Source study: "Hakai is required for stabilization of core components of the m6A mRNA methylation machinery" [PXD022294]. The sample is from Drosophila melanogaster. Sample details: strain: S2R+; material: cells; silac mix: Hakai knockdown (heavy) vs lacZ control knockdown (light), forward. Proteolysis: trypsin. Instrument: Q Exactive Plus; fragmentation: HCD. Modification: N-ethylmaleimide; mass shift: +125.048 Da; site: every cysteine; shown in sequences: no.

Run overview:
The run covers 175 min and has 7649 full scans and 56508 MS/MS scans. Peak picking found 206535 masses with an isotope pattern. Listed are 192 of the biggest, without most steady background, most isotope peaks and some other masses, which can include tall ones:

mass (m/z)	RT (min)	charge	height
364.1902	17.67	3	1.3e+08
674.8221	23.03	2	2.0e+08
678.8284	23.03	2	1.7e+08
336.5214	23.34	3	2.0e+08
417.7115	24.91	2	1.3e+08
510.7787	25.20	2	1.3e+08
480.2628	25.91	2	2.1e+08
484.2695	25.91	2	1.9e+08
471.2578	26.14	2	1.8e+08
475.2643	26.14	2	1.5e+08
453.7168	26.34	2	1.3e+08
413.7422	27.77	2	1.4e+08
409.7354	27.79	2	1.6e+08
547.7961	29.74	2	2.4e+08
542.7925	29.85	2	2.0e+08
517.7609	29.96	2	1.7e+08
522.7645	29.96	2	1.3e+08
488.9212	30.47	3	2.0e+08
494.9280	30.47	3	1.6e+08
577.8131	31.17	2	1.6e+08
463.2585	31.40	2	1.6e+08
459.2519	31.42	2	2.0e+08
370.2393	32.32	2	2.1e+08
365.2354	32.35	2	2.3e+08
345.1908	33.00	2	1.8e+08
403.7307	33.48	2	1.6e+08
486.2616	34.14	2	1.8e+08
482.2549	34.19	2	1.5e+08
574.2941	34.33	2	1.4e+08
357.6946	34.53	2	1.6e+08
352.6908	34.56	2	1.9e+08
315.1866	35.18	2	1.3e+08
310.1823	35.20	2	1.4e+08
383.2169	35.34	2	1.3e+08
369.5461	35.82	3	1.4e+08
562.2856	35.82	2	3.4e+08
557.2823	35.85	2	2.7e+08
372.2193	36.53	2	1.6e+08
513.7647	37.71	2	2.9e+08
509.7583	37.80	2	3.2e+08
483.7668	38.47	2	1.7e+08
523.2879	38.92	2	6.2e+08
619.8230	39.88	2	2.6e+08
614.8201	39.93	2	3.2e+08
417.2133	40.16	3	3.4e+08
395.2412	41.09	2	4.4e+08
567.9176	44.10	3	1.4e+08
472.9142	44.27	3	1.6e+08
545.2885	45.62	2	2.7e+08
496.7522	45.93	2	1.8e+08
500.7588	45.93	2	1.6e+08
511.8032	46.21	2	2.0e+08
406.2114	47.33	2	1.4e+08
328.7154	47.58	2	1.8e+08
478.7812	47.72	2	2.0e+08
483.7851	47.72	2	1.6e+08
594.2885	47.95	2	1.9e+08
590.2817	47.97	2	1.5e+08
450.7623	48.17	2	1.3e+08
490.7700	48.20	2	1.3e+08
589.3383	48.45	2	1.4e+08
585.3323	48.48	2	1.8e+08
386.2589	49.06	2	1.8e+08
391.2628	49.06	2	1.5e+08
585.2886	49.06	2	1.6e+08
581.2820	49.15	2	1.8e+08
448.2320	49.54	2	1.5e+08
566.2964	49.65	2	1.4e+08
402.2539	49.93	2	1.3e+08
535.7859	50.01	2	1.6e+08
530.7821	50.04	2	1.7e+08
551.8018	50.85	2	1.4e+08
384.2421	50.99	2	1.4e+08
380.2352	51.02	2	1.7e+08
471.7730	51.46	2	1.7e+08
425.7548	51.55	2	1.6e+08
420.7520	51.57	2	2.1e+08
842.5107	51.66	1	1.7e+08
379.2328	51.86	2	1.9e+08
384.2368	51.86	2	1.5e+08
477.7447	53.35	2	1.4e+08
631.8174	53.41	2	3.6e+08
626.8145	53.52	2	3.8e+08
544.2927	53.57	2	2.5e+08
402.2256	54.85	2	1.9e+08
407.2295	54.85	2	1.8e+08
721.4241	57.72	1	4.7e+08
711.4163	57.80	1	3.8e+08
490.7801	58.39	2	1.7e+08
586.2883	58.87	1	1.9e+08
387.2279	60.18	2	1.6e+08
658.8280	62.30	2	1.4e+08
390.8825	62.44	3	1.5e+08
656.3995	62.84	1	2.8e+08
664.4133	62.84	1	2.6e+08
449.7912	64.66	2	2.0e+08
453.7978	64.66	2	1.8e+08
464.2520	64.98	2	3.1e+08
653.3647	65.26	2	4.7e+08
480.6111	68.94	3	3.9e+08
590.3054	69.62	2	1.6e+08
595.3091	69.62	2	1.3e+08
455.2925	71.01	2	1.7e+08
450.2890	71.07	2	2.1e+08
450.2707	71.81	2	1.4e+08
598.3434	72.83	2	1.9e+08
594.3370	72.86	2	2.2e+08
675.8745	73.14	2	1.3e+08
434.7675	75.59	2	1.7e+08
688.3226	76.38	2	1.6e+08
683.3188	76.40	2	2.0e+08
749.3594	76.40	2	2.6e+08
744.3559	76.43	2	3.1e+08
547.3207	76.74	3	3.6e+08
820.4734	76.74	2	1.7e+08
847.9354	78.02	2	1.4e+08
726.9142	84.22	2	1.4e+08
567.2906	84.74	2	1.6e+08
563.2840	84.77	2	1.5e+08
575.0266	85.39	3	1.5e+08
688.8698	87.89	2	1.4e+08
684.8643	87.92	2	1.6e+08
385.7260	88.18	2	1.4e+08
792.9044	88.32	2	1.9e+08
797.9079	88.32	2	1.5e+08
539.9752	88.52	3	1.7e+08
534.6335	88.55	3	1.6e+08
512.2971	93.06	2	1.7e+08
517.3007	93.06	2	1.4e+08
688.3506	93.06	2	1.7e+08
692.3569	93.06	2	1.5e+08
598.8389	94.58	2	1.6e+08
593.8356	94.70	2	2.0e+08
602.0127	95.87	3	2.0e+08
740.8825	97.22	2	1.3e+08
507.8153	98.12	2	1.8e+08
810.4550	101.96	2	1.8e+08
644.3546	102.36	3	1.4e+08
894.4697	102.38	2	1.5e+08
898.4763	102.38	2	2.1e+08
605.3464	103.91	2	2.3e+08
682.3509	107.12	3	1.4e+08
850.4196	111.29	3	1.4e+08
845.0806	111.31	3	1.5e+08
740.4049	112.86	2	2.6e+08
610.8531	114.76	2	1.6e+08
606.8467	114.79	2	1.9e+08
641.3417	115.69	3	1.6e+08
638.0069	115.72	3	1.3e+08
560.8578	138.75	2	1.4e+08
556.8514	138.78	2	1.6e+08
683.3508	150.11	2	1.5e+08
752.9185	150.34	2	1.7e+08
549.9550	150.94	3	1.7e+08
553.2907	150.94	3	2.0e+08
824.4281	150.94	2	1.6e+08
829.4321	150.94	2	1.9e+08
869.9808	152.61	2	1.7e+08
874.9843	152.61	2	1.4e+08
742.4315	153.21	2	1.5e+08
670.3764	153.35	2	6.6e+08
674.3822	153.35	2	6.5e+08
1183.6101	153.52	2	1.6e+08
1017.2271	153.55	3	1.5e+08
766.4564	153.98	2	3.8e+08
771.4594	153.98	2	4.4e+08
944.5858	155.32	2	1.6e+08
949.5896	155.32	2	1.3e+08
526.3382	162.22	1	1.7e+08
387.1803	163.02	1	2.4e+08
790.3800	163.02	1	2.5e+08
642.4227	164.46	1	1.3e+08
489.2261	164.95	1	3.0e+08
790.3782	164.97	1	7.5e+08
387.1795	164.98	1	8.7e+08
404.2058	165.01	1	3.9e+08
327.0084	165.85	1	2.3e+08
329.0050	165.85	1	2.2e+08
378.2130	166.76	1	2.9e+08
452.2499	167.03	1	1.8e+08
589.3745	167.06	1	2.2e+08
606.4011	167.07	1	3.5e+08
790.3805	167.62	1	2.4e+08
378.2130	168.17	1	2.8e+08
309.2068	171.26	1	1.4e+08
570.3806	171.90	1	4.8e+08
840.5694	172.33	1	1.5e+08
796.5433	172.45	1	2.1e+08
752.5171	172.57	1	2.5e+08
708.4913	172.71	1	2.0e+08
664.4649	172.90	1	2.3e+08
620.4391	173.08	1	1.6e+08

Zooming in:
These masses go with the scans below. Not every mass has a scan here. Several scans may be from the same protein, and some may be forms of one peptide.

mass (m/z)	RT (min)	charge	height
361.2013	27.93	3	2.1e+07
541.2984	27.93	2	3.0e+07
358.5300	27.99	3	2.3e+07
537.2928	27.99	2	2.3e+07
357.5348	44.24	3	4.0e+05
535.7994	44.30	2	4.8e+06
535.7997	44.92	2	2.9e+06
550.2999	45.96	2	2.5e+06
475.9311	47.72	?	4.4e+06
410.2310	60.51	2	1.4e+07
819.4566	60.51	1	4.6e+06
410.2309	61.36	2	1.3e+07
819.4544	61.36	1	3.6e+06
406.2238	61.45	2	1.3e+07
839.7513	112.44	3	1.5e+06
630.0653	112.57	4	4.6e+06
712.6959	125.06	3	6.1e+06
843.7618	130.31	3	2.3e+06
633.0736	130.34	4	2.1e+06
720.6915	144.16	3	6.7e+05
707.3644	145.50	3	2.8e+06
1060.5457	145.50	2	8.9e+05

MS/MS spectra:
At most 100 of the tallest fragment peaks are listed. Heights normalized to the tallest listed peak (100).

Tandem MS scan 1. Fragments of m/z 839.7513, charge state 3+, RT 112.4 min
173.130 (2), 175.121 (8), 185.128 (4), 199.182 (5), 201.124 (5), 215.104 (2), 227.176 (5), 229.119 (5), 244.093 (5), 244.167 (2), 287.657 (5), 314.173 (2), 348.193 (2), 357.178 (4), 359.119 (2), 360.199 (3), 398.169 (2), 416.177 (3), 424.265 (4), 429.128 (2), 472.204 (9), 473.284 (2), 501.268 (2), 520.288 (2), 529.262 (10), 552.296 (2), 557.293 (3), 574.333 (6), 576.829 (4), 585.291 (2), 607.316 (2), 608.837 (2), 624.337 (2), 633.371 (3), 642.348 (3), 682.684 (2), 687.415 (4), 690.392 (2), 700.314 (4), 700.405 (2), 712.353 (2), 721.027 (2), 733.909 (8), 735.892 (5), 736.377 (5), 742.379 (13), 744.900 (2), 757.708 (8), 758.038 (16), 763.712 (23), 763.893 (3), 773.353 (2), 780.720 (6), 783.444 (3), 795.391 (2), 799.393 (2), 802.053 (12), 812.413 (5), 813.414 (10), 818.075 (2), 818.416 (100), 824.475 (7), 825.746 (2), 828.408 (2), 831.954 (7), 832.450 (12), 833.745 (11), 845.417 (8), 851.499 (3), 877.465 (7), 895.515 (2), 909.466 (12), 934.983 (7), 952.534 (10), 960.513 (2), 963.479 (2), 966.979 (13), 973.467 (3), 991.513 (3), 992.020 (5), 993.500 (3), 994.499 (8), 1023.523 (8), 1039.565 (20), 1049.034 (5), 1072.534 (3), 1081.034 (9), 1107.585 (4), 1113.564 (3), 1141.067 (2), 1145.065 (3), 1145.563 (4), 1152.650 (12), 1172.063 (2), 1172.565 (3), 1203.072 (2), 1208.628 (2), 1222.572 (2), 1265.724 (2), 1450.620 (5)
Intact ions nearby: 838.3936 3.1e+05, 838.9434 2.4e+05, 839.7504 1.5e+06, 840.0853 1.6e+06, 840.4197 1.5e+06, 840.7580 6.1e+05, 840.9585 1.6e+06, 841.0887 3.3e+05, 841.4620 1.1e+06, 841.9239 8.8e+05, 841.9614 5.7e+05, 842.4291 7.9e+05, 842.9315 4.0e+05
Potential peptides:
1. LDQDLDKYM(+15.99)YLISLSERNER: very high
Source protein: Malic enzyme (Men, Q9NIW2)
Fragment assignments: y1 175.12; y4²⁺ 287.66; y9²⁺ 552.30; y10²⁺ 608.84; y12²⁺ 763.89; y13²⁺ 845.42; y14²⁺ 909.47; y15²⁺ 966.98; y16²⁺ 1023.52; y17²⁺ 1081.03; y17³⁺ 721.03; y18²⁺ 1145.07; y18³⁺ 763.71; y19³⁺ 802.05; b2 229.12; b3 357.18; b4 472.20; b5 585.29; b6 700.31; b7 828.41; b19²⁺ 1172.06; y6-NH3 773.35; y13-CH4SO²⁺ 813.41; y14-CH4SO²⁺ 877.47; y15-CH4SO²⁺ 934.98; y17-CH4SO²⁺ 1049.03; b8-H2O 973.47; a2 201.12; a5 557.29; precursor-CH4SO³⁺ 818.42; precursor-H2O³⁺ 833.75; internal DQD 359.12; y18²⁺ M+1 1145.56; b19²⁺ M+1 1172.57

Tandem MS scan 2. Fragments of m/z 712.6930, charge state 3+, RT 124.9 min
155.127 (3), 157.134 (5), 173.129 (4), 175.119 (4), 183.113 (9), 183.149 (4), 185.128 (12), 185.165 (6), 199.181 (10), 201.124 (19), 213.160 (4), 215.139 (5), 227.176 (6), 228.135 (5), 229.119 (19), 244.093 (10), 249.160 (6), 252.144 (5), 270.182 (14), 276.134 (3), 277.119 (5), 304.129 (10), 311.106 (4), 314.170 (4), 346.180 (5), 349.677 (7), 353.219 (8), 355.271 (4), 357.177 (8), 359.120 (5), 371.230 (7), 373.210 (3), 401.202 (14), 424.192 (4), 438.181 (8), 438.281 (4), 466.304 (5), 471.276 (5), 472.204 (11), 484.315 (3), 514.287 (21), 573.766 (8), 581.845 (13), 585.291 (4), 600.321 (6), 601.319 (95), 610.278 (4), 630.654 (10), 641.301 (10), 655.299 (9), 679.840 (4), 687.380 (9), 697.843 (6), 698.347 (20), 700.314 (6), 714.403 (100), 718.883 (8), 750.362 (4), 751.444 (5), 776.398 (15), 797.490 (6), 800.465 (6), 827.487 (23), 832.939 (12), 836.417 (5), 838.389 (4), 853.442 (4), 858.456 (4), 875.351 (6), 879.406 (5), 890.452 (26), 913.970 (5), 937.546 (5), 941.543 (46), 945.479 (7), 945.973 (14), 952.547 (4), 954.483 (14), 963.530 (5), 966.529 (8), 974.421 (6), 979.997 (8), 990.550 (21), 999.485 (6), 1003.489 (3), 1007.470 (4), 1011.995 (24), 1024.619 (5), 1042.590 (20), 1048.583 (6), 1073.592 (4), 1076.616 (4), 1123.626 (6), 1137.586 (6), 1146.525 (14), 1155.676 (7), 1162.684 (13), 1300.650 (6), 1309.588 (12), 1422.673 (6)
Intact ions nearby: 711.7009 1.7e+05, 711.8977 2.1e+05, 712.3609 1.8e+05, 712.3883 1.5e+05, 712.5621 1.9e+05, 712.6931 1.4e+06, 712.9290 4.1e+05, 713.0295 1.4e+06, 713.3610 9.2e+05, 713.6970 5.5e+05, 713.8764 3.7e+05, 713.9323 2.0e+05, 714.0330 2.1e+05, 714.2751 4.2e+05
Relative to scan 1, the neutral mass is about 381.17 Da lighter. Recurring here: scan 1's b2, b3, b4, b5 and b6. Shifted by that mass, divided by the ion's charge: that scan's y14²⁺ to 718.88 (y11²⁺ here), y15²⁺ to 776.40 (y12²⁺ here), y16²⁺ to 832.94 (y13²⁺ here), y17²⁺ to 890.45 (y14²⁺ here), y18²⁺ to 954.48 (y15²⁺ here).
Potential peptides:
1. LDQDLDK(+8.01)YM(+15.99)YLISLSER(+10.01): very high
Source protein: Malic enzyme (Men, Q9NIW2)
Fragment assignments: y1 185.13; y2 314.17; y3 401.20; y4 514.29; y5 601.32; y6 714.40; y7 827.49; y8 990.55; y9 1137.59; y10 1300.65; y11²⁺ 718.88; y12²⁺ 776.40; y13²⁺ 832.94; y14²⁺ 890.45; y15²⁺ 954.48; y16²⁺ 1012.00; b2 229.12; b3 357.18; b4 472.20; b5 585.29; b6 700.31; b8 999.49; b9 1146.53; b9²⁺ 573.77; b10 1309.59; b10²⁺ 655.30; b11 1422.67; y9-CH4SO 1073.59; y14-CH4SO²⁺ 858.46; y15-H2O²⁺ 945.48; y15-NH3²⁺ 945.97; y16-CH4SO²⁺ 980.00; y16-NH3²⁺ 1003.49; a2 201.12; internal LI-CO 199.18; internal LI 227.18; internal DQ 244.09; internal DK(+8.01) 252.14; internal YM(+15.99) 311.11; internal DQD 359.12; internal M(+15.99)YL 424.19; internal K(+8.01)YM(+15.99)Y 610.28

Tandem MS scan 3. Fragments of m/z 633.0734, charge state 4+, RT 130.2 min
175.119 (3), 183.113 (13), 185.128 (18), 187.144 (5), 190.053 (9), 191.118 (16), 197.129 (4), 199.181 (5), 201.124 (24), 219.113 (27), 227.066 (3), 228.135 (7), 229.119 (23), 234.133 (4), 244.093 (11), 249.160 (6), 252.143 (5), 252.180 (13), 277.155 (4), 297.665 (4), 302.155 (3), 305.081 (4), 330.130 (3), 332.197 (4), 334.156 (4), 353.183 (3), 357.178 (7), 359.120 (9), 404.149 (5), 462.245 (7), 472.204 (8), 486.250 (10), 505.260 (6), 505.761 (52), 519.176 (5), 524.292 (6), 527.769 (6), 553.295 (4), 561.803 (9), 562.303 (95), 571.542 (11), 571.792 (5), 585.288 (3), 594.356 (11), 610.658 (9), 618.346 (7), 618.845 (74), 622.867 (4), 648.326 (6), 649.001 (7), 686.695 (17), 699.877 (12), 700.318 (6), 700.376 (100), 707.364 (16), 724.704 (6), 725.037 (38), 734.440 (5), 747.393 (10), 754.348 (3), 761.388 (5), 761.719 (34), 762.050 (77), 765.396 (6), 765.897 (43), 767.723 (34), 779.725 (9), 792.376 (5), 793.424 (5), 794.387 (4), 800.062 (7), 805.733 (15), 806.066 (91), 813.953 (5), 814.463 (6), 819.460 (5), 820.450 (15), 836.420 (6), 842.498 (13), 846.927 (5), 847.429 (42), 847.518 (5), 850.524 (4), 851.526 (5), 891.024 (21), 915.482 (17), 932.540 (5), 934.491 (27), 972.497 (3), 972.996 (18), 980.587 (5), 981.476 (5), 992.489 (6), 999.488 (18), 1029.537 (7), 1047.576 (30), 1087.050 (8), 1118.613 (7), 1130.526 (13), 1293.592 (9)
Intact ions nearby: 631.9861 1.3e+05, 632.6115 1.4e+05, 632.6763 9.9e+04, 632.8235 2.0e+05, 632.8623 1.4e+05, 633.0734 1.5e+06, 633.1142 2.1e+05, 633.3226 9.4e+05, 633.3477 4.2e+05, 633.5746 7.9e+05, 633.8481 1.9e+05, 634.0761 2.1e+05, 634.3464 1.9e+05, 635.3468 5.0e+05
Against scan 2, the neutral mass is about 393.21 Da heavier. The peaks in common include that scan's b2, b3, b4, b5, b6, b8 and y1. Shifted by that mass, divided by the ion's charge: scan 2's y11²⁺ to 915.48 (y14²⁺ here), y12²⁺ to 973.00 (y15²⁺ here), y13²⁺ to 1029.54 (y16²⁺ here), y14²⁺ to 1087.05 (y17²⁺ here).
Potential peptides:
1. LDQDLDK(+8.01)YMYLISLSER(+10.01)NER(+10.01): very high
Source protein: Malic enzyme (Men, Q9NIW2)
Fragment assignments: y1 185.13; y4²⁺ 297.67; y7²⁺ 462.25; y8²⁺ 505.76; y9²⁺ 562.30; y10²⁺ 618.85; y11²⁺ 700.38; y12²⁺ 765.90; y13²⁺ 847.43; y14²⁺ 915.48; y14³⁺ 610.66; y15²⁺ 973.00; y15³⁺ 649.00; y16²⁺ 1029.54; y16³⁺ 686.70; y17²⁺ 1087.05; y17³⁺ 725.04; y18³⁺ 767.72; y19³⁺ 806.07; b2 229.12; b3 357.18; b4 472.20; b5 585.29; b6 700.32; b7 836.42; b8 999.49; b9 1130.53; b10 1293.59; y5-H2O²⁺ 353.18; y9-H2O²⁺ 553.30; b8-H2O 981.48; a2 201.12; internal DQ 244.09; internal YL-CO 249.16; internal DK(+8.01) 252.14; internal YL 277.16; internal DQD 359.12

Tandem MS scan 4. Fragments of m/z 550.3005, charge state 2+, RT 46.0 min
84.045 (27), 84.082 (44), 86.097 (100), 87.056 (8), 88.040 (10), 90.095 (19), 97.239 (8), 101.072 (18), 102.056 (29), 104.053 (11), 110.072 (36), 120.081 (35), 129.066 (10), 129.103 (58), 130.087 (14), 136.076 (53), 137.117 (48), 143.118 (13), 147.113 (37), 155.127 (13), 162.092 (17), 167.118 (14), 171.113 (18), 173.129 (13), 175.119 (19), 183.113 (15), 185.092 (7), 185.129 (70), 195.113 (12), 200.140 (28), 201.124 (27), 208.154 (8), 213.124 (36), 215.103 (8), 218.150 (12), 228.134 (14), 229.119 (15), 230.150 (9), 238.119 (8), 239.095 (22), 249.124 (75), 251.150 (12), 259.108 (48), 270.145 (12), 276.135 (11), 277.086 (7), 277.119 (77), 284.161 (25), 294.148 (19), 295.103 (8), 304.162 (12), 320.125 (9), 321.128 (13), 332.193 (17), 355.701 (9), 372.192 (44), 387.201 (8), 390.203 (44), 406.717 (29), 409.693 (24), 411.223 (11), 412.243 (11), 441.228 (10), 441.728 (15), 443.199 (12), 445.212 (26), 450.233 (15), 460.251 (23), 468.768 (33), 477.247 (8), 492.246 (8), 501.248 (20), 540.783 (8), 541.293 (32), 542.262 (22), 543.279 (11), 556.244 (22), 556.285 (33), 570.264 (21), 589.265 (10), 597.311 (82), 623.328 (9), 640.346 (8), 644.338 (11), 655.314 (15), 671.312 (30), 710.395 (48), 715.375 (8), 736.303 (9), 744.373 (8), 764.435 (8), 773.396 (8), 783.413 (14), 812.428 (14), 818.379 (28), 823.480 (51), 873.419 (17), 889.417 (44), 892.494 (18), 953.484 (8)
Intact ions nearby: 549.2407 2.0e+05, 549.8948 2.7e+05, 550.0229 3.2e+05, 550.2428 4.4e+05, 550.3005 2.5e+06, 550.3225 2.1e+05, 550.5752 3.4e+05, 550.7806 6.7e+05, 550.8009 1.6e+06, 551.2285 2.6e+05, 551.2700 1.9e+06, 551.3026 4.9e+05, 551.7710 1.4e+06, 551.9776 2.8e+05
Potential peptides:
1. (+26.02)-YSLIHQNAK: moderate
Source protein: Malic enzyme (Men, Q9NIW2), if the peptide is right
Fragment assignments: y1 147.11; y2 218.15; y3 332.19; y4 460.25; y5 597.31; y6 710.40; y6²⁺ 355.70; y7 823.48; y7²⁺ 412.24; b2 277.12; b3 390.20; b5 640.35; b7²⁺ 441.73; b8 953.48; b8²⁺ 477.25; y1-H2O 129.10; y1-NH3 130.09; y2-H2O 200.14; y2-NH3 201.12; y8-H2O 892.49; b2-H2O 259.11; b3-H2O 372.19; a1 162.09; a2 249.12; precursor-H2O²⁺ 541.29; internal IH 251.15; immonium Q-NH3 84.05; immonium K-NH3 84.08; immonium L/I 86.10; immonium N 87.06; immonium Q 101.07; immonium H 110.07; immonium Y 136.08

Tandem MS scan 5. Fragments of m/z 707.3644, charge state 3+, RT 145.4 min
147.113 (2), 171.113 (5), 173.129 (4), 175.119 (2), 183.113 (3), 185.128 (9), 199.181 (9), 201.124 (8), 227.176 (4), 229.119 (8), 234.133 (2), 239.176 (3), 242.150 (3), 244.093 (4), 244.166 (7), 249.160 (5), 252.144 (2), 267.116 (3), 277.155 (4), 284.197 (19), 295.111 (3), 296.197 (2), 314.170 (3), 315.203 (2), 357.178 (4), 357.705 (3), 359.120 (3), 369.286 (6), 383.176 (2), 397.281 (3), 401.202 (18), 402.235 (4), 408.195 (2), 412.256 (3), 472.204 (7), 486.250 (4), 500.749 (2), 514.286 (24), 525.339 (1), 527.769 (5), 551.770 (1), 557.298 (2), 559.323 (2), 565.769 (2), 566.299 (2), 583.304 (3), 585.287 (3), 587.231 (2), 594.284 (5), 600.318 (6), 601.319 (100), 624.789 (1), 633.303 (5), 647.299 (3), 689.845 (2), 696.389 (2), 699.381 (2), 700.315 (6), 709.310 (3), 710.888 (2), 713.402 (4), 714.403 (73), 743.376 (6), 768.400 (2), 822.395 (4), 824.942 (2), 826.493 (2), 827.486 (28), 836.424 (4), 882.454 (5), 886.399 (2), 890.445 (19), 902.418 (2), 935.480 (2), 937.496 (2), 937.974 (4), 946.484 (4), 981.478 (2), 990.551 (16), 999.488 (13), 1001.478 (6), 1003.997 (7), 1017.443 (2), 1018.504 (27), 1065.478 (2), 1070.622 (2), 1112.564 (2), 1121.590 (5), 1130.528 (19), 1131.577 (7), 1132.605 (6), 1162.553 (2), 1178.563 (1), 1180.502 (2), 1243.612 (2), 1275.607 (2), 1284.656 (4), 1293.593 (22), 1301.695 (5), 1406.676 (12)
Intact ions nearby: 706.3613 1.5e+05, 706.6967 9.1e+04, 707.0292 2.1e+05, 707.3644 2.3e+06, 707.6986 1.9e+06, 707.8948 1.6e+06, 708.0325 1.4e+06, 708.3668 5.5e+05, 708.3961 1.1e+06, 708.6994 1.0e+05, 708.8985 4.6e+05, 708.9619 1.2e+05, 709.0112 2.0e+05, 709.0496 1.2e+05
Against scan 2, this peptide measures about 15.99 Da lighter. The peaks in common include scan 2's y1, y2, y3, y4, y5, y6, y7 and y8. Moved by the same mass, divided by the ion's charge: that scan's b9 to 1130.53, b9²⁺ to 565.77, b10 to 1293.59, b10²⁺ to 647.30, b11 to 1406.68.
Potential peptides:
1. LDQDLDK(+8.01)YMYLISLSER(+10.01): very high
Source protein: Malic enzyme (Men, Q9NIW2)
Fragment assignments: y1 185.13; y2 314.17; y3 401.20; y4 514.29; y5 601.32; y6 714.40; y6²⁺ 357.71; y7 827.49; y8 990.55; y9 1121.59; y10 1284.66; y11²⁺ 710.89; y12²⁺ 768.40; y13²⁺ 824.94; y14²⁺ 882.45; y15²⁺ 946.48; y16²⁺ 1004.00; b2 229.12; b3 357.18; b4 472.20; b5 585.29; b6 700.32; b7 836.42; b8 999.49; b9 1130.53; b9²⁺ 565.77; b10 1293.59; b10²⁺ 647.30; b11 1406.68; y5-H2O 583.30; y6-H2O 696.39; y15-NH3²⁺ 937.97; b8-H2O 981.48; a2 201.12; a5 557.30; internal LI-CO 199.18; internal LI 227.18; internal DQ 244.09; internal YL-CO 249.16; internal DK(+8.01) 252.14; internal YM-CO 267.12; internal YL 277.16; internal YM 295.11; internal DQD 359.12; internal MYL 408.20; internal K(+8.01)YMY 594.28

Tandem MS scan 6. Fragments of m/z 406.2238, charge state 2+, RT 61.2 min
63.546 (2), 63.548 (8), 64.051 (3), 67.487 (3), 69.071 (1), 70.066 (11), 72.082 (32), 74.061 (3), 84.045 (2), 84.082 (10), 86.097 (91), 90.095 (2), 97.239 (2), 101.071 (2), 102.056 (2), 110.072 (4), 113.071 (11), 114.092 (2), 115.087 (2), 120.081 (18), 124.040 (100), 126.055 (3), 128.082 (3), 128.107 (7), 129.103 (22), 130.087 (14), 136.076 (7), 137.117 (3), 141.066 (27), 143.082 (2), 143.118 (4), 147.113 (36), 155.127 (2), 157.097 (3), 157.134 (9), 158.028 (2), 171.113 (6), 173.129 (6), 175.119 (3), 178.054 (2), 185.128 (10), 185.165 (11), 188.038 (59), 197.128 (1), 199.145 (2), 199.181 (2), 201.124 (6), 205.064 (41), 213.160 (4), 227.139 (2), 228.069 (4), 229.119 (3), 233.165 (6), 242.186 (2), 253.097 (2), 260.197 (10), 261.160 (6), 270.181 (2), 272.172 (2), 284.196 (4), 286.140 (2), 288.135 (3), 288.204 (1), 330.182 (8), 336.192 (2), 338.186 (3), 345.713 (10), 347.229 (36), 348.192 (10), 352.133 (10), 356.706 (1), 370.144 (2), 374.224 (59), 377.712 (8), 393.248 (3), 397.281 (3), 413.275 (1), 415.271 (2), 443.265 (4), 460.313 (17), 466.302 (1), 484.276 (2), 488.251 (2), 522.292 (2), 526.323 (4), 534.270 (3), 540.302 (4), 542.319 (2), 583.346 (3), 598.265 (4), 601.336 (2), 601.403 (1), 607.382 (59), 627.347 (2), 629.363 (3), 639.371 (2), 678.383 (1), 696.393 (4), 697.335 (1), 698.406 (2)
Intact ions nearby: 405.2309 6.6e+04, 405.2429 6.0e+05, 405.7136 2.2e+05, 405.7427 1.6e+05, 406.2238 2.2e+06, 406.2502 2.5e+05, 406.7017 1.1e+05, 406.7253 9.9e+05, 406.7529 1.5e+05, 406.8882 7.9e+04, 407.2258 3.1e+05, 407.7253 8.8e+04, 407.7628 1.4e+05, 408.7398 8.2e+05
Potential peptides:
1. GM(+15.99)FISIK: very high
Source protein: Malic enzyme (Men, Q9NIW2)
Fragment assignments: y1 147.11; y2 260.20; y3 347.23; y4 460.31; y5 607.38; y6²⁺ 377.71; b2 205.06; b3 352.13; y1-H2O 129.10; y1-NH3 130.09; y2-H2O 242.19; y6-CH4SO²⁺ 345.71; b2-CH4SO 141.07; b3-CH4SO 288.14; b5-CH4SO 488.25; b6-CH4SO 601.34; precursor-CH4SO²⁺ 374.22; internal FIS-H2O 330.18; internal FIS 348.19; immonium K-NH3 84.08; immonium L/I 86.10; immonium F 120.08

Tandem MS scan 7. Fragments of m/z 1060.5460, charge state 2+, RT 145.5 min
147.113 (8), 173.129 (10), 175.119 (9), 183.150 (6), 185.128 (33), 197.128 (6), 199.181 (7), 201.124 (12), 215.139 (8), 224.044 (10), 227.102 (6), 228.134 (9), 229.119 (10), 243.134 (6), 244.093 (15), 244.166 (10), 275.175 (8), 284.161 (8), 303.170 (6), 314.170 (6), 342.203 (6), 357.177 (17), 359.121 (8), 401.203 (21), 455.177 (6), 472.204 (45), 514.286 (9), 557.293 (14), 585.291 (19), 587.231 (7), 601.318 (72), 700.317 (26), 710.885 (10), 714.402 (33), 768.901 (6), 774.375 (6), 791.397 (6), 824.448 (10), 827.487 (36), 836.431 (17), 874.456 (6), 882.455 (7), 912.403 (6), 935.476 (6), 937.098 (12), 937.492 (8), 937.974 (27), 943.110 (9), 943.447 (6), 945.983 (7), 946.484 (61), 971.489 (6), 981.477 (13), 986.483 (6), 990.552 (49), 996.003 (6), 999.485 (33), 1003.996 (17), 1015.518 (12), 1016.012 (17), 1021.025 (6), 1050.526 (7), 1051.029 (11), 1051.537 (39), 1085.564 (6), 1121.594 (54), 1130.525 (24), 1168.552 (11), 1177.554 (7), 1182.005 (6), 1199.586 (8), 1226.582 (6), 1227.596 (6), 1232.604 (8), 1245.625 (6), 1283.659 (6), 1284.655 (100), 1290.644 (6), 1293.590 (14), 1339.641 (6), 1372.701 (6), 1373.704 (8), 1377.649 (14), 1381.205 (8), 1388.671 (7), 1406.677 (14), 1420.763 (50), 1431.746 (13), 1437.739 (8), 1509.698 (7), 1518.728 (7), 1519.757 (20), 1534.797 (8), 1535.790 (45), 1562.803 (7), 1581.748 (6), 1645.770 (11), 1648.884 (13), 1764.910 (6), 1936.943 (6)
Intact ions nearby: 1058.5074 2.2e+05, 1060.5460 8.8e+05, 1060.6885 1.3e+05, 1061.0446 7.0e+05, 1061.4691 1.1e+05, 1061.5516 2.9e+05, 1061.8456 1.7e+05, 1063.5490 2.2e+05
The same neutral mass as scan 5, at another charge and at about the same time. Recurring here: scan 5's y7, y8, y9, y10, y11²⁺, y14²⁺, y15²⁺ and y16²⁺.
Potential peptides:
1. LDQDLDK(+8.01)YMYLISLSER(+10.01): very high
Source protein: Malic enzyme (Men, Q9NIW2)
Fragment assignments: y1 185.13; y2 314.17; y3 401.20; y4 514.29; y5 601.32; y6 714.40; y7 827.49; y8 990.55; y9 1121.59; y10 1284.66; y11 1420.76; y11²⁺ 710.89; y12 1535.79; y13 1648.88; y14²⁺ 882.46; y15²⁺ 946.48; y16²⁺ 1004.00; b2 229.12; b3 357.18; b4 472.20; b5 585.29; b6 700.32; b7 836.43; b8 999.49; b9 1130.53; b10 1293.59; b11 1406.68; b12 1519.76; y15-NH3²⁺ 937.97; b4-NH3 455.18; b8-H2O 981.48; b11-H2O 1388.67; a2 201.12; a5 557.29; a8 971.49; precursor-H2O²⁺ 1051.54; internal DQ 244.09; internal DQD 359.12

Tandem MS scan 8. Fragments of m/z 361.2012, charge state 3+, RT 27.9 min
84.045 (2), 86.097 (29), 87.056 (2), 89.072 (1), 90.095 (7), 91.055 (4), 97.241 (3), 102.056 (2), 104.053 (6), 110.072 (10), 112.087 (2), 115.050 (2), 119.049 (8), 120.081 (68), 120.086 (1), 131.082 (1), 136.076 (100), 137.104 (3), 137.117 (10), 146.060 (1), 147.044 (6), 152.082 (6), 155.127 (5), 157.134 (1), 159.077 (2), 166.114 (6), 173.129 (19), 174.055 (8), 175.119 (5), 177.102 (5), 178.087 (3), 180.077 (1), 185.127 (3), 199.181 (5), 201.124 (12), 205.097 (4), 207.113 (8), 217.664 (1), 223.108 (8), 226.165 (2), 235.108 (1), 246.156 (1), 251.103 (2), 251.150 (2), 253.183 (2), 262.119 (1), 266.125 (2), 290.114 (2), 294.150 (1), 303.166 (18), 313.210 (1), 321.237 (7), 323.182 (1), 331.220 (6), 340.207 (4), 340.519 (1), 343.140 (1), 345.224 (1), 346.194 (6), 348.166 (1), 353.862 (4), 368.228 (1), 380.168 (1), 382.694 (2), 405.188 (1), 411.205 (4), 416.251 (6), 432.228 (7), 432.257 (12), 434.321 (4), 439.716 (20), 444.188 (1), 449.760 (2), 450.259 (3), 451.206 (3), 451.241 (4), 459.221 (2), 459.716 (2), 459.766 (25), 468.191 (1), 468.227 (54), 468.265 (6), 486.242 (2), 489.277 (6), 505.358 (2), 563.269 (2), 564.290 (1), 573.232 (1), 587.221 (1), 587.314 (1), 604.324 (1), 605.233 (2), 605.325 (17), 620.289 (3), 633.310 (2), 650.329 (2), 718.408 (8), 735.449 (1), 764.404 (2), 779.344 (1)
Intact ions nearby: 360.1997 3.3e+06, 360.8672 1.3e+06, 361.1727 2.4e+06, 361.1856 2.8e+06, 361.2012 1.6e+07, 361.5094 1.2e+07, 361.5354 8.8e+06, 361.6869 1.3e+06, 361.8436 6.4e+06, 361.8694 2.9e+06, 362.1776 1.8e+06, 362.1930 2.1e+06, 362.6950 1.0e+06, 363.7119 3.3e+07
Potential peptides:
1. YSLIHQNAK(+8.01): very high
Source protein: Malic enzyme (Men, Q9NIW2)
Fragment assignments: y1 155.13; y2 226.17; y3 340.21; y4 468.27; y5 605.33; y5²⁺ 303.17; y6 718.41; y7²⁺ 416.25; y8²⁺ 459.77; b2 251.10; y1-H2O 137.12; y3-NH3 323.18; y4-H2O 450.26; y4-NH3 451.24; a2 223.11; internal HQN 380.17; internal HQNA 451.21; immonium Q-NH3 84.05; immonium L/I 86.10; immonium N 87.06; immonium H 110.07; immonium Y 136.08

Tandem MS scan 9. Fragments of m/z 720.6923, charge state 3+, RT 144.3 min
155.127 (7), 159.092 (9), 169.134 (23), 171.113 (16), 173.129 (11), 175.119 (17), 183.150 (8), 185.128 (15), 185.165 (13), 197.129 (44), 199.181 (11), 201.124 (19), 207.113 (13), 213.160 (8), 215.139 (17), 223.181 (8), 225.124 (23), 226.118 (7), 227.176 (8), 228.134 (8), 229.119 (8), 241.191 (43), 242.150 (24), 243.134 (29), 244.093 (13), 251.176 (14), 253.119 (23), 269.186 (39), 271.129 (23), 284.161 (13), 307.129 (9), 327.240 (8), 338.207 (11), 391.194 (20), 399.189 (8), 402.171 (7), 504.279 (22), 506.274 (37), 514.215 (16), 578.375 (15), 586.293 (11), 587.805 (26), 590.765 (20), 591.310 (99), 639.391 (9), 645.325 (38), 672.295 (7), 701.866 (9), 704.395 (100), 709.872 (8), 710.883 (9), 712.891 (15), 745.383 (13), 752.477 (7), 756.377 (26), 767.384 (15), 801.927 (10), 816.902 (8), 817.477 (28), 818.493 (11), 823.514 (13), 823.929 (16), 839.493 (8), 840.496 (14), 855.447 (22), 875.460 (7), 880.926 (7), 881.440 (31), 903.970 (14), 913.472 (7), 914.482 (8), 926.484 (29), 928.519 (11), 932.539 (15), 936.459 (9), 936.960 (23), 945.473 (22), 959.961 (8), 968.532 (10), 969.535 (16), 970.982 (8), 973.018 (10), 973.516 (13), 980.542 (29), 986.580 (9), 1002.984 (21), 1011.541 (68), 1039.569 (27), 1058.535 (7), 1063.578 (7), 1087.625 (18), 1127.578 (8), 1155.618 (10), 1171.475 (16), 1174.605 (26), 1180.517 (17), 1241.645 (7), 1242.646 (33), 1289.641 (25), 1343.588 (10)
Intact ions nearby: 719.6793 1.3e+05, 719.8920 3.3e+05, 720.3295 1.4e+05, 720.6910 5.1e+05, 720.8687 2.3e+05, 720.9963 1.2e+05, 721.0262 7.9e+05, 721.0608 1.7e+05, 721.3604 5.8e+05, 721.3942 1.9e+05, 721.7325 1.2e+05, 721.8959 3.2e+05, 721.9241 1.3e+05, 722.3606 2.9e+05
Potential peptides:
1. (+42.01)-LDQDLDKYM(+15.99)YLISLSER: moderate
Source protein: Malic enzyme (Men, Q9NIW2), if the peptide is right
Fragment assignments: y1 175.12; y3 391.19; y4 504.28; y5 591.31; y6 704.40; y7 817.48; y8 980.54; y9 1127.58; y11²⁺ 709.87; y12²⁺ 767.38; y13²⁺ 823.93; y14²⁺ 881.44; y15²⁺ 945.47; y16²⁺ 1002.98; b2 271.13; b3 399.19; b4 514.22; b9 1180.52; b9²⁺ 590.77; b10 1343.59; b10²⁺ 672.30; y9-CH4SO 1063.58; y15-CH4SO²⁺ 913.47; y15-H2O²⁺ 936.46; y15-NH3²⁺ 936.96; y16-CH4SO²⁺ 970.98; b2-H2O 253.12; a2 243.13

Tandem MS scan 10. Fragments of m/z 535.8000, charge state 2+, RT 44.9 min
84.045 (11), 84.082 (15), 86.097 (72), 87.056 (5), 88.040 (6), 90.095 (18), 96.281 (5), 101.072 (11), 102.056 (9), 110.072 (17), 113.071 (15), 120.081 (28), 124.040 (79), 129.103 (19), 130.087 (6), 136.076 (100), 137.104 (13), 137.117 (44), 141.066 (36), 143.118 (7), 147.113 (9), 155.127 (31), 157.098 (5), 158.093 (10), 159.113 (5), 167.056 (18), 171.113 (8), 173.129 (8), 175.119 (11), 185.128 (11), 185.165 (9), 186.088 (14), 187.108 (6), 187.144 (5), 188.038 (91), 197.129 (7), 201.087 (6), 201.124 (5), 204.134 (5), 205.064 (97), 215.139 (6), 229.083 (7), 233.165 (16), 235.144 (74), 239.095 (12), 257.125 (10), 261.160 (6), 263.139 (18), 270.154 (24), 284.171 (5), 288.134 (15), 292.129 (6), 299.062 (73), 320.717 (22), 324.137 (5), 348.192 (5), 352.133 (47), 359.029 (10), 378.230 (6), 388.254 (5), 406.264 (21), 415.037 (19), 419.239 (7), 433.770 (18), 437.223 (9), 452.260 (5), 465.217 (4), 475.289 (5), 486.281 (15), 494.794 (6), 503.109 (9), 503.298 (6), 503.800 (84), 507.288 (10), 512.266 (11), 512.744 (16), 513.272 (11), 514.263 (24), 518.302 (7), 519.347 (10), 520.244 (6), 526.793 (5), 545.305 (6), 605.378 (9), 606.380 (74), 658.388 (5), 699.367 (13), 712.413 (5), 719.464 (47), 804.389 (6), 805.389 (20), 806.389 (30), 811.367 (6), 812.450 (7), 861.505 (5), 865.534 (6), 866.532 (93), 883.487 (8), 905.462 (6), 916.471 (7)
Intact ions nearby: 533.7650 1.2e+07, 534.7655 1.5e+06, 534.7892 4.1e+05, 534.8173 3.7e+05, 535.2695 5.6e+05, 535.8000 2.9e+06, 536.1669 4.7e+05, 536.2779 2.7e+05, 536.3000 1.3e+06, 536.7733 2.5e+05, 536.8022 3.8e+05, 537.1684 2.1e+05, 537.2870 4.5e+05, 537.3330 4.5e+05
Relative to scan 6, this peptide measures about 259.15 Da heavier. Shared peaks include scan 6's b2 and b3. Moved by the same mass: scan 6's y1 to 406.26 (y3 here), y2 to 519.35 (y4 here), y3 to 606.38 (y5 here), y4 to 719.46 (y6 here), y5 to 866.53 (y7 here).
Potential peptides:
1. GM(+15.99)FISIK(+8.01)DK(+8.01): very high
Source protein: Malic enzyme (Men, Q9NIW2)
Fragment assignments: y1 155.13; y2 270.15; y3 406.26; y4 519.35; y5 606.38; y6 719.46; y7 866.53; y7²⁺ 433.77; y8²⁺ 507.29; b2 205.06; b3 352.13; b4 465.22; b8 916.47; y1-H2O 137.12; y3-H2O 388.25; y8-CH4SO²⁺ 475.29; b2-CH4SO 141.07; b3-CH4SO 288.13; a3 324.14; a4 437.22; precursor-CH4SO²⁺ 503.80; precursor-H2O²⁺ 526.79; internal FIS 348.19; internal SIK(+8.01)D 452.26; immonium L/I 86.10; immonium D 88.04; immonium F 120.08

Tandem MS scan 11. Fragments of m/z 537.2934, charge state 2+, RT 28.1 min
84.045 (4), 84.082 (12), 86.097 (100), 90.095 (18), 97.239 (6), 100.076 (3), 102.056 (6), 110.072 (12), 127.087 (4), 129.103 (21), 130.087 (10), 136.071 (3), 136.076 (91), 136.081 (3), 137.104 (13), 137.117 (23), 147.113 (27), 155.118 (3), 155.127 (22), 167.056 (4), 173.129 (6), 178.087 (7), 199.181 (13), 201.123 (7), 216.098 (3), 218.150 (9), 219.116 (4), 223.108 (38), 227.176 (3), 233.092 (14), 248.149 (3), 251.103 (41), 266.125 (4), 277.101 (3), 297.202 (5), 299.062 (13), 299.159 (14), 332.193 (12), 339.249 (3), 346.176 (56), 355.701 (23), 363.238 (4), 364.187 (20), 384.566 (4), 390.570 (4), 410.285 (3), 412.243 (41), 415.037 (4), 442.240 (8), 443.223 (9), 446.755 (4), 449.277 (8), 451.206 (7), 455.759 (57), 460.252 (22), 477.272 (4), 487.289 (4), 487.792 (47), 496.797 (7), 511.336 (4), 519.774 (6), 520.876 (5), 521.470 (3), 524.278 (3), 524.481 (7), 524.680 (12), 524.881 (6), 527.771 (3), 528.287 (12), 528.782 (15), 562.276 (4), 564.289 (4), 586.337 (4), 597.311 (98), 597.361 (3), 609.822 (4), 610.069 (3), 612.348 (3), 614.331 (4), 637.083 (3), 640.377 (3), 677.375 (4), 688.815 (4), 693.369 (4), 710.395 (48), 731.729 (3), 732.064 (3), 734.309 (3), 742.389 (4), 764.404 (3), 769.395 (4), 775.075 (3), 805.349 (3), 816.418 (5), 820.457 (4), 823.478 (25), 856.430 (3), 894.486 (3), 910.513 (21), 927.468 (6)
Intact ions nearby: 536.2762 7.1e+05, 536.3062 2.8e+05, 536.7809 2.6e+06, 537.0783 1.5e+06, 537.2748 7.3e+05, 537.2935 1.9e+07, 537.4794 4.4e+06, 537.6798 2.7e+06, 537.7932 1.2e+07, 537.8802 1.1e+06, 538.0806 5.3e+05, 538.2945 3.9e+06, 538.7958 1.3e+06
Against scan 8, the neutral mass is about 8.01 Da lighter. The peaks in common include that scan's b2. Shifted by that mass: scan 8's y1 to 147.11, y2 to 218.15, y3 to 332.19, y4 to 460.25, y5 to 597.31.
Potential peptides:
1. YSLIHQNAK: very high
Source protein: Malic enzyme (Men, Q9NIW2)
Fragment assignments: y1 147.11; y2 218.15; y3 332.19; y4 460.25; y5 597.31; y5²⁺ 299.16; y6 710.40; y6²⁺ 355.70; y7 823.48; y7²⁺ 412.24; y8 910.51; y8²⁺ 455.76; b2 251.10; b3 364.19; b4 477.27; b5 614.33; b6 742.39; b7 856.43; b8 927.47; y1-H2O 129.10; y1-NH3 130.09; y2-NH3 201.12; y4-H2O 442.24; y4-NH3 443.22; y6-NH3 693.37; y8-H2O²⁺ 446.76; b2-H2O 233.09; b3-H2O 346.18; a2 223.11; a4 449.28; a5 586.34; precursor-H2O²⁺ 528.29; precursor-NH3²⁺ 528.78; internal LI-CO 199.18; internal LI 227.18; internal HQ 266.13; internal HQNA 451.21; immonium Q-NH3 84.05; immonium K-NH3 84.08; immonium L/I 86.10; immonium H 110.07; immonium Y 136.08

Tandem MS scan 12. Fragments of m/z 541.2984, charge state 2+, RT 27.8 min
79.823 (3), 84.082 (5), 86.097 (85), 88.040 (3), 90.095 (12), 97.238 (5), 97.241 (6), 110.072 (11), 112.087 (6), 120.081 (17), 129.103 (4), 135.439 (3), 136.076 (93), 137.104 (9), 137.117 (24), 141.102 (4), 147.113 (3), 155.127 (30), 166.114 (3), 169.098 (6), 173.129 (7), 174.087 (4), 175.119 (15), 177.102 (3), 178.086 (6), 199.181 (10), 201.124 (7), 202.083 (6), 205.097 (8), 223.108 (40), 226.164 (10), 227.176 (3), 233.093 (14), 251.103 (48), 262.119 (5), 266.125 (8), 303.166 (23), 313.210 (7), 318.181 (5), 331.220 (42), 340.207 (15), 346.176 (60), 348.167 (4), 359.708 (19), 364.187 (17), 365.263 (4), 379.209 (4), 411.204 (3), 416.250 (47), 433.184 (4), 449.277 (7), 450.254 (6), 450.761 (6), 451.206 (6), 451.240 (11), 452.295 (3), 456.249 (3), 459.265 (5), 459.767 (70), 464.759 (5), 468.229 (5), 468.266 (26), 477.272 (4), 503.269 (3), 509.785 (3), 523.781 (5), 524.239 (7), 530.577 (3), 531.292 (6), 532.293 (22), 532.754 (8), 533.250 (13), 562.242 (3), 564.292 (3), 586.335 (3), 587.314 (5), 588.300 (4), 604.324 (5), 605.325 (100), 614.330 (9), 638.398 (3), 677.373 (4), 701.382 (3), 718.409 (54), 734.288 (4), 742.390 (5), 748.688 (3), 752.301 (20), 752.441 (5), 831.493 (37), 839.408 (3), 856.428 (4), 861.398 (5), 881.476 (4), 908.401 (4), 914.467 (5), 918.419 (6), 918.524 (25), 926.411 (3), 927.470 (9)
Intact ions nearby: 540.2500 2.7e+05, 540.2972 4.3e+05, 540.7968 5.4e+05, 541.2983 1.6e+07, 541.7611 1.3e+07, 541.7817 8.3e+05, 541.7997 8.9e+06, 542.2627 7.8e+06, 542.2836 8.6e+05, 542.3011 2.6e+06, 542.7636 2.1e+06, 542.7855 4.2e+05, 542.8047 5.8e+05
The same neutral mass as scan 8, at another charge and at about the same time. The peaks in common include scan 8's y2, y3, y4, y5, y5²⁺, y6, y7²⁺ and y8²⁺.
Potential peptides:
1. YSLIHQNAK(+8.01): very high
Source protein: Malic enzyme (Men, Q9NIW2)
Fragment assignments: y1 155.13; y2 226.16; y3 340.21; y4 468.27; y5 605.33; y5²⁺ 303.17; y6 718.41; y6²⁺ 359.71; y7 831.49; y7²⁺ 416.25; y8 918.52; y8²⁺ 459.77; b2 251.10; b3 364.19; b4 477.27; b5 614.33; b6 742.39; b7 856.43; b8 927.47; y1-H2O 137.12; y4-H2O 450.25; y4-NH3 451.24; y5-NH3 588.30; y6-NH3 701.38; y8-H2O²⁺ 450.76; b2-H2O 233.09; b3-H2O 346.18; b4-H2O 459.27; b7-NH3 839.41; a2 223.11; a4 449.28; a5 586.34; precursor-H2O²⁺ 532.29; internal SL-CO 173.13; internal LI-CO 199.18; internal SL 201.12; internal LI 227.18; internal HQ 266.13; internal IHQ 379.21; internal HQNA 451.21; immonium L/I 86.10; immonium H 110.07; immonium Y 136.08

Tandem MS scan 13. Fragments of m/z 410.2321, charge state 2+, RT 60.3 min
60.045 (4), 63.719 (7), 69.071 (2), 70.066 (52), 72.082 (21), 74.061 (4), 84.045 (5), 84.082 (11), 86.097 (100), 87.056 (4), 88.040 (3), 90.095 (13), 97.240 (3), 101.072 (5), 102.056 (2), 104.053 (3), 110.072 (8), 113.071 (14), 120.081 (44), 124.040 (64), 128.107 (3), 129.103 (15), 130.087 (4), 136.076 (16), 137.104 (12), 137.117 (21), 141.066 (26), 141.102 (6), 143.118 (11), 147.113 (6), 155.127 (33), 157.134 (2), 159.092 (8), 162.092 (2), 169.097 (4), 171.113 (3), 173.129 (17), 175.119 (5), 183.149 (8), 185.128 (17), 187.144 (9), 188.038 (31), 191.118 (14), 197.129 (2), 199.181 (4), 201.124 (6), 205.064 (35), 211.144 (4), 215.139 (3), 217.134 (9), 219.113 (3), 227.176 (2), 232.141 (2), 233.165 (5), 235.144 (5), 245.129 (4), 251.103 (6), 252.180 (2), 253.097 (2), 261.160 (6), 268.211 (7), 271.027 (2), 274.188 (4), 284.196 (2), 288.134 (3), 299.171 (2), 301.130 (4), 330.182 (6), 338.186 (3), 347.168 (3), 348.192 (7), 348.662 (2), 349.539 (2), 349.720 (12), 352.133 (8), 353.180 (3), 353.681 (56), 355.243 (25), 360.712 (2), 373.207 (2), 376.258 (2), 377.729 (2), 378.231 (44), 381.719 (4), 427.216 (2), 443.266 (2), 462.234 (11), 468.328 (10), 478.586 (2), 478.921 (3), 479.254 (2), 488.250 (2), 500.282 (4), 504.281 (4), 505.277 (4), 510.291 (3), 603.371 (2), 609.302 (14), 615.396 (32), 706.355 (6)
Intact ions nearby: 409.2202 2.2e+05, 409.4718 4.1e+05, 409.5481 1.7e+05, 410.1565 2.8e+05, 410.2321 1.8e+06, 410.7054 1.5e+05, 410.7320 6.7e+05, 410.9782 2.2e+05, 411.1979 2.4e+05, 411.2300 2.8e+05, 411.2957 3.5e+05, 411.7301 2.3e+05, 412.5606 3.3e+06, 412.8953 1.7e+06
Relative to scan 6, the neutral mass is about 8.02 Da heavier. The peaks in common include that scan's b2 and b3. Moved by the same mass: that scan's y1 to 155.13, y2 to 268.21, y3 to 355.24, y4 to 468.33, y5 to 615.40.
Potential peptides:
1. GM(+15.99)FISIK(+8.01): very high
Source protein: Malic enzyme (Men, Q9NIW2)
Fragment assignments: y1 155.13; y2 268.21; y3 355.24; y4 468.33; y5 615.40; y6²⁺ 381.72; b2 205.06; b3 352.13; y1-H2O 137.12; y6-CH4SO²⁺ 349.72; y6-NH3²⁺ 373.21; b2-CH4SO 141.07; b3-CH4SO 288.13; b5-CH4SO 488.25; precursor-CH4SO²⁺ 378.23; internal FIS-H2O 330.18; internal FIS 348.19; immonium S 60.05; immonium L/I 86.10; immonium M 104.05; immonium F 120.08

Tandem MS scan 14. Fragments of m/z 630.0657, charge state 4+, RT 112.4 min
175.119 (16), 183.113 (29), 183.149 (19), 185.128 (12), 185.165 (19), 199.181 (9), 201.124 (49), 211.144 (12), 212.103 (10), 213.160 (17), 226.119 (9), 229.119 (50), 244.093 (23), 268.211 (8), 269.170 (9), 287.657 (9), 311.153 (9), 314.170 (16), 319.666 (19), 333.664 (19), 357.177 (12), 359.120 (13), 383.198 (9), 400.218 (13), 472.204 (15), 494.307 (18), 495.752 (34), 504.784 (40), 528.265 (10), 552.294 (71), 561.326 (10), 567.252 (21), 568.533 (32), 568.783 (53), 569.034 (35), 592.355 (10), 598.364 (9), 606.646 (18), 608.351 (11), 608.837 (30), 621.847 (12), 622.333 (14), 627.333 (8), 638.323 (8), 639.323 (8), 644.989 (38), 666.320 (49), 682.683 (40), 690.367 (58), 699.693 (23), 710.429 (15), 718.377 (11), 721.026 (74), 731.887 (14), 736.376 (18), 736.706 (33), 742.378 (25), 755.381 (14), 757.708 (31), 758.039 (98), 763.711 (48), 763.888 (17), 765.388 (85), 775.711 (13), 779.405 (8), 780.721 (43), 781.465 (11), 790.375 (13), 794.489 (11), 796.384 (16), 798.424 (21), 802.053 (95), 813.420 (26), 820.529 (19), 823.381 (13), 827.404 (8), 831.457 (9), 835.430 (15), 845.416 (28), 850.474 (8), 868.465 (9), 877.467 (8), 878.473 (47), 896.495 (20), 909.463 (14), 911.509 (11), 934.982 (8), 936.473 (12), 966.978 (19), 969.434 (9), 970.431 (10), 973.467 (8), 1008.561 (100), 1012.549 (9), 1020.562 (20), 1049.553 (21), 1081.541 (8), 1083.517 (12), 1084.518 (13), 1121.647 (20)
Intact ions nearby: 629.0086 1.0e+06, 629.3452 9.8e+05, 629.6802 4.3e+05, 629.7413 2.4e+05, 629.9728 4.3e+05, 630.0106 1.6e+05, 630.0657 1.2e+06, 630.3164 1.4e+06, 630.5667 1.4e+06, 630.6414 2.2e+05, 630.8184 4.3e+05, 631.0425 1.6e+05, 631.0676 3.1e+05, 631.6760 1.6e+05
The same neutral mass as scan 1, in a different charge state and at about the same time. The peaks in common include that scan's y10²⁺, y12²⁺, y13²⁺, y14²⁺, y15²⁺, y17³⁺, y18³⁺ and y19³⁺.
Potential peptides:
1. LDQDLDKYM(+15.99)YLISLSERNER: very high
Source protein: Malic enzyme (Men, Q9NIW2)
Fragment assignments: y1 175.12; y4²⁺ 287.66; y6 790.38; y8²⁺ 495.75; y9²⁺ 552.29; y10²⁺ 608.84; y11²⁺ 690.37; y12²⁺ 763.89; y13²⁺ 845.42; y14²⁺ 909.46; y14³⁺ 606.65; y15²⁺ 966.98; y15³⁺ 644.99; y16³⁺ 682.68; y17³⁺ 721.03; y18³⁺ 763.71; y19³⁺ 802.05; b2 229.12; b3 357.18; b4 472.20; y12-CH4SO²⁺ 731.89; y13-CH4SO²⁺ 813.42; y14-CH4SO²⁺ 877.47; y15-CH4SO²⁺ 934.98; b8-H2O 973.47; a2 201.12; internal DQD 359.12

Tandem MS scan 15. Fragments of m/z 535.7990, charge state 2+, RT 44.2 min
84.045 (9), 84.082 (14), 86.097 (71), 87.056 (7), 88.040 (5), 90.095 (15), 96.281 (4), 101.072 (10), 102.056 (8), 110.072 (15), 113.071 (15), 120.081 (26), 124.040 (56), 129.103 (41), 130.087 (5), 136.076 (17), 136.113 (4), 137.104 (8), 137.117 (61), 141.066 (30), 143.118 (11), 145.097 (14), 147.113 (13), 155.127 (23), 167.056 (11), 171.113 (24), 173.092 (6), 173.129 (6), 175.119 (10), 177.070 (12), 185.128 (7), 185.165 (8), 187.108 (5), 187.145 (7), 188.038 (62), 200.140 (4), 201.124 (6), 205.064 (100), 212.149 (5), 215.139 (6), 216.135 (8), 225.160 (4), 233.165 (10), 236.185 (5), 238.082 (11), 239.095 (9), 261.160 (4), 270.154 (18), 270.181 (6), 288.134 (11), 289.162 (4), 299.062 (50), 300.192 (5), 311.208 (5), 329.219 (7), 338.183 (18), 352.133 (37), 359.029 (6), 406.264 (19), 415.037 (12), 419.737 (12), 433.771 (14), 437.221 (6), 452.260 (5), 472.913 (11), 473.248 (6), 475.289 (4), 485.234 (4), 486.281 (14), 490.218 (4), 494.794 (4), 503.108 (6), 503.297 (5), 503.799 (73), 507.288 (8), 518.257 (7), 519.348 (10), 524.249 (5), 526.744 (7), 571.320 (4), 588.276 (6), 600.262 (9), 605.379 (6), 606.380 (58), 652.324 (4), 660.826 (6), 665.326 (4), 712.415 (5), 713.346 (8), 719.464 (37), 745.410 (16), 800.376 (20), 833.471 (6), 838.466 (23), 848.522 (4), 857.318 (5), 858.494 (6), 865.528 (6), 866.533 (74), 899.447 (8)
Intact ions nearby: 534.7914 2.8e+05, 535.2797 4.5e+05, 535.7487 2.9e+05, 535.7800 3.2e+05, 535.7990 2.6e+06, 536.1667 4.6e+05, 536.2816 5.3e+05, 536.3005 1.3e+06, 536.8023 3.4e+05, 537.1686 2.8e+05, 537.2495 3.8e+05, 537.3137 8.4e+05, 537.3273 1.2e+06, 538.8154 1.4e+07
The same precursor as scan 10. The peaks in common include scan 10's y2, y3, y4, y5, y6, y7, y7²⁺ and y8²⁺.
Potential peptides:
1. GM(+15.99)FISIK(+8.01)DK(+8.01): very high
Source protein: Malic enzyme (Men, Q9NIW2)
Fragment assignments: y1 155.13; y2 270.15; y3 406.26; y4 519.35; y5 606.38; y6 719.46; y7 866.53; y7²⁺ 433.77; y8²⁺ 507.29; b2 205.06; b3 352.13; y1-H2O 137.12; y7-H2O 848.52; y8-CH4SO²⁺ 475.29; b2-CH4SO 141.07; b3-CH4SO 288.13; b8-NH3 899.45; a2 177.07; precursor-CH4SO²⁺ 503.80; internal SIK(+8.01)D 452.26; immonium L/I 86.10; immonium D 88.04; immonium F 120.08

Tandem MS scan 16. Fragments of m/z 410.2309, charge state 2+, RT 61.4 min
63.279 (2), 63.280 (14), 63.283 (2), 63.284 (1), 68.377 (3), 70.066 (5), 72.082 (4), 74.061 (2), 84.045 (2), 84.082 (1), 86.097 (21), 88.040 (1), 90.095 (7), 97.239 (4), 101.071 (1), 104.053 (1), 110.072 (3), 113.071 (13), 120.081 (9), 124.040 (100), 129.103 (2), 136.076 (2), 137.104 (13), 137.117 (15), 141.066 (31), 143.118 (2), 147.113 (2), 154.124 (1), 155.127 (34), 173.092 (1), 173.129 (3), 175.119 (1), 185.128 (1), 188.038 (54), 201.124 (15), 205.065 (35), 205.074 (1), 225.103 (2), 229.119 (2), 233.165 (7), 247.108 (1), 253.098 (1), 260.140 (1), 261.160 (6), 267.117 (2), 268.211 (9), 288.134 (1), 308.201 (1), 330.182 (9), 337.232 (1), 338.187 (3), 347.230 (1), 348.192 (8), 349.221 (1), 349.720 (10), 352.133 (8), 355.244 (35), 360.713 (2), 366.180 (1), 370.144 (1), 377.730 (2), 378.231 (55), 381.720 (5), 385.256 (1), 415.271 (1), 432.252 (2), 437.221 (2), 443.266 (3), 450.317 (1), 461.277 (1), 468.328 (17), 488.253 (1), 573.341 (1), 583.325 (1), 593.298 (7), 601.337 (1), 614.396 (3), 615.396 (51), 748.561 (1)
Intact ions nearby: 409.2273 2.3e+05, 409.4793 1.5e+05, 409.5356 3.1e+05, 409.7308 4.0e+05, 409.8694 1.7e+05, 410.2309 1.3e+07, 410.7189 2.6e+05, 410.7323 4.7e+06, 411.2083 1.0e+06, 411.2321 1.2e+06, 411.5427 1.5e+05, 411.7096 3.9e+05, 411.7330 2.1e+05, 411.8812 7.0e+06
The same precursor as scan 13. The peaks in common include that scan's b2, b3, y1, y2, y3, y4, y5 and y6²⁺.
Potential peptides:
1. GM(+15.99)FISIK(+8.01): very high
Source protein: Malic enzyme (Men, Q9NIW2)
Fragment assignments: y1 155.13; y2 268.21; y3 355.24; y4 468.33; y5 615.40; y5²⁺ 308.20; y6²⁺ 381.72; b2 205.07; b3 352.13; y1-H2O 137.12; y3-H2O 337.23; y4-H2O 450.32; y6-CH4SO²⁺ 349.72; b2-CH4SO 141.07; b3-CH4SO 288.13; b5-CH4SO 488.25; b6-CH4SO 601.34; precursor-CH4SO²⁺ 378.23; internal FIS-H2O 330.18; internal FIS 348.19; internal FISI 461.28; immonium L/I 86.10; immonium M 104.05; immonium F 120.08

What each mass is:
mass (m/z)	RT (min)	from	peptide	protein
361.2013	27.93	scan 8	YSLIHQNAK(+8.01)	Men
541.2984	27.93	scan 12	YSLIHQNAK(+8.01)	Men
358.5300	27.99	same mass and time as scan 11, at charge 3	YSLIHQNAK	Men
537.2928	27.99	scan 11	YSLIHQNAK	Men
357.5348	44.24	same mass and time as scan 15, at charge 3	GM(+15.99)FISIK(+8.01)DK(+8.01)	Men
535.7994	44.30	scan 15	GM(+15.99)FISIK(+8.01)DK(+8.01)	Men
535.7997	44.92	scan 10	GM(+15.99)FISIK(+8.01)DK(+8.01)	Men
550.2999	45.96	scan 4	(+26.02)-YSLIHQNAK (uncertain)	Men, if the peptide is right
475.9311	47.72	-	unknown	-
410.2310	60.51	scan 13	GM(+15.99)FISIK(+8.01)	Men
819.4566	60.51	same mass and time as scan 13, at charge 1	GM(+15.99)FISIK(+8.01)	Men
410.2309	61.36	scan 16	GM(+15.99)FISIK(+8.01)	Men
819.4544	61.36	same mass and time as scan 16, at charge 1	GM(+15.99)FISIK(+8.01)	Men
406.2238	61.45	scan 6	GM(+15.99)FISIK	Men
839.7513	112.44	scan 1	LDQDLDKYM(+15.99)YLISLSERNER	Men
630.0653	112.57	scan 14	LDQDLDKYM(+15.99)YLISLSERNER	Men
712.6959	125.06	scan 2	LDQDLDK(+8.01)YM(+15.99)YLISLSER(+10.01)	Men
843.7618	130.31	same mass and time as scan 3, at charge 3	LDQDLDK(+8.01)YMYLISLSER(+10.01)NER(+10.01)	Men
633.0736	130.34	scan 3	LDQDLDK(+8.01)YMYLISLSER(+10.01)NER(+10.01)	Men
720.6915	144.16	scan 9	(+42.01)-LDQDLDKYM(+15.99)YLISLSER (uncertain)	Men, if the peptide is right
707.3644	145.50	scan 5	LDQDLDK(+8.01)YMYLISLSER(+10.01)	Men
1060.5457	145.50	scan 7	LDQDLDK(+8.01)YMYLISLSER(+10.01)	Men

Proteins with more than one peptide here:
- Scans 1, 2, 3, 5, 6, 7, 8, 10, 11, 12, 13, 14, 15 and 16: 5 peptides of Malic enzyme (Men, Q9NIW2). These scans cover residues 268-287 and 316-333 of its 763 residues. Scans 4 and 9 may belong here too.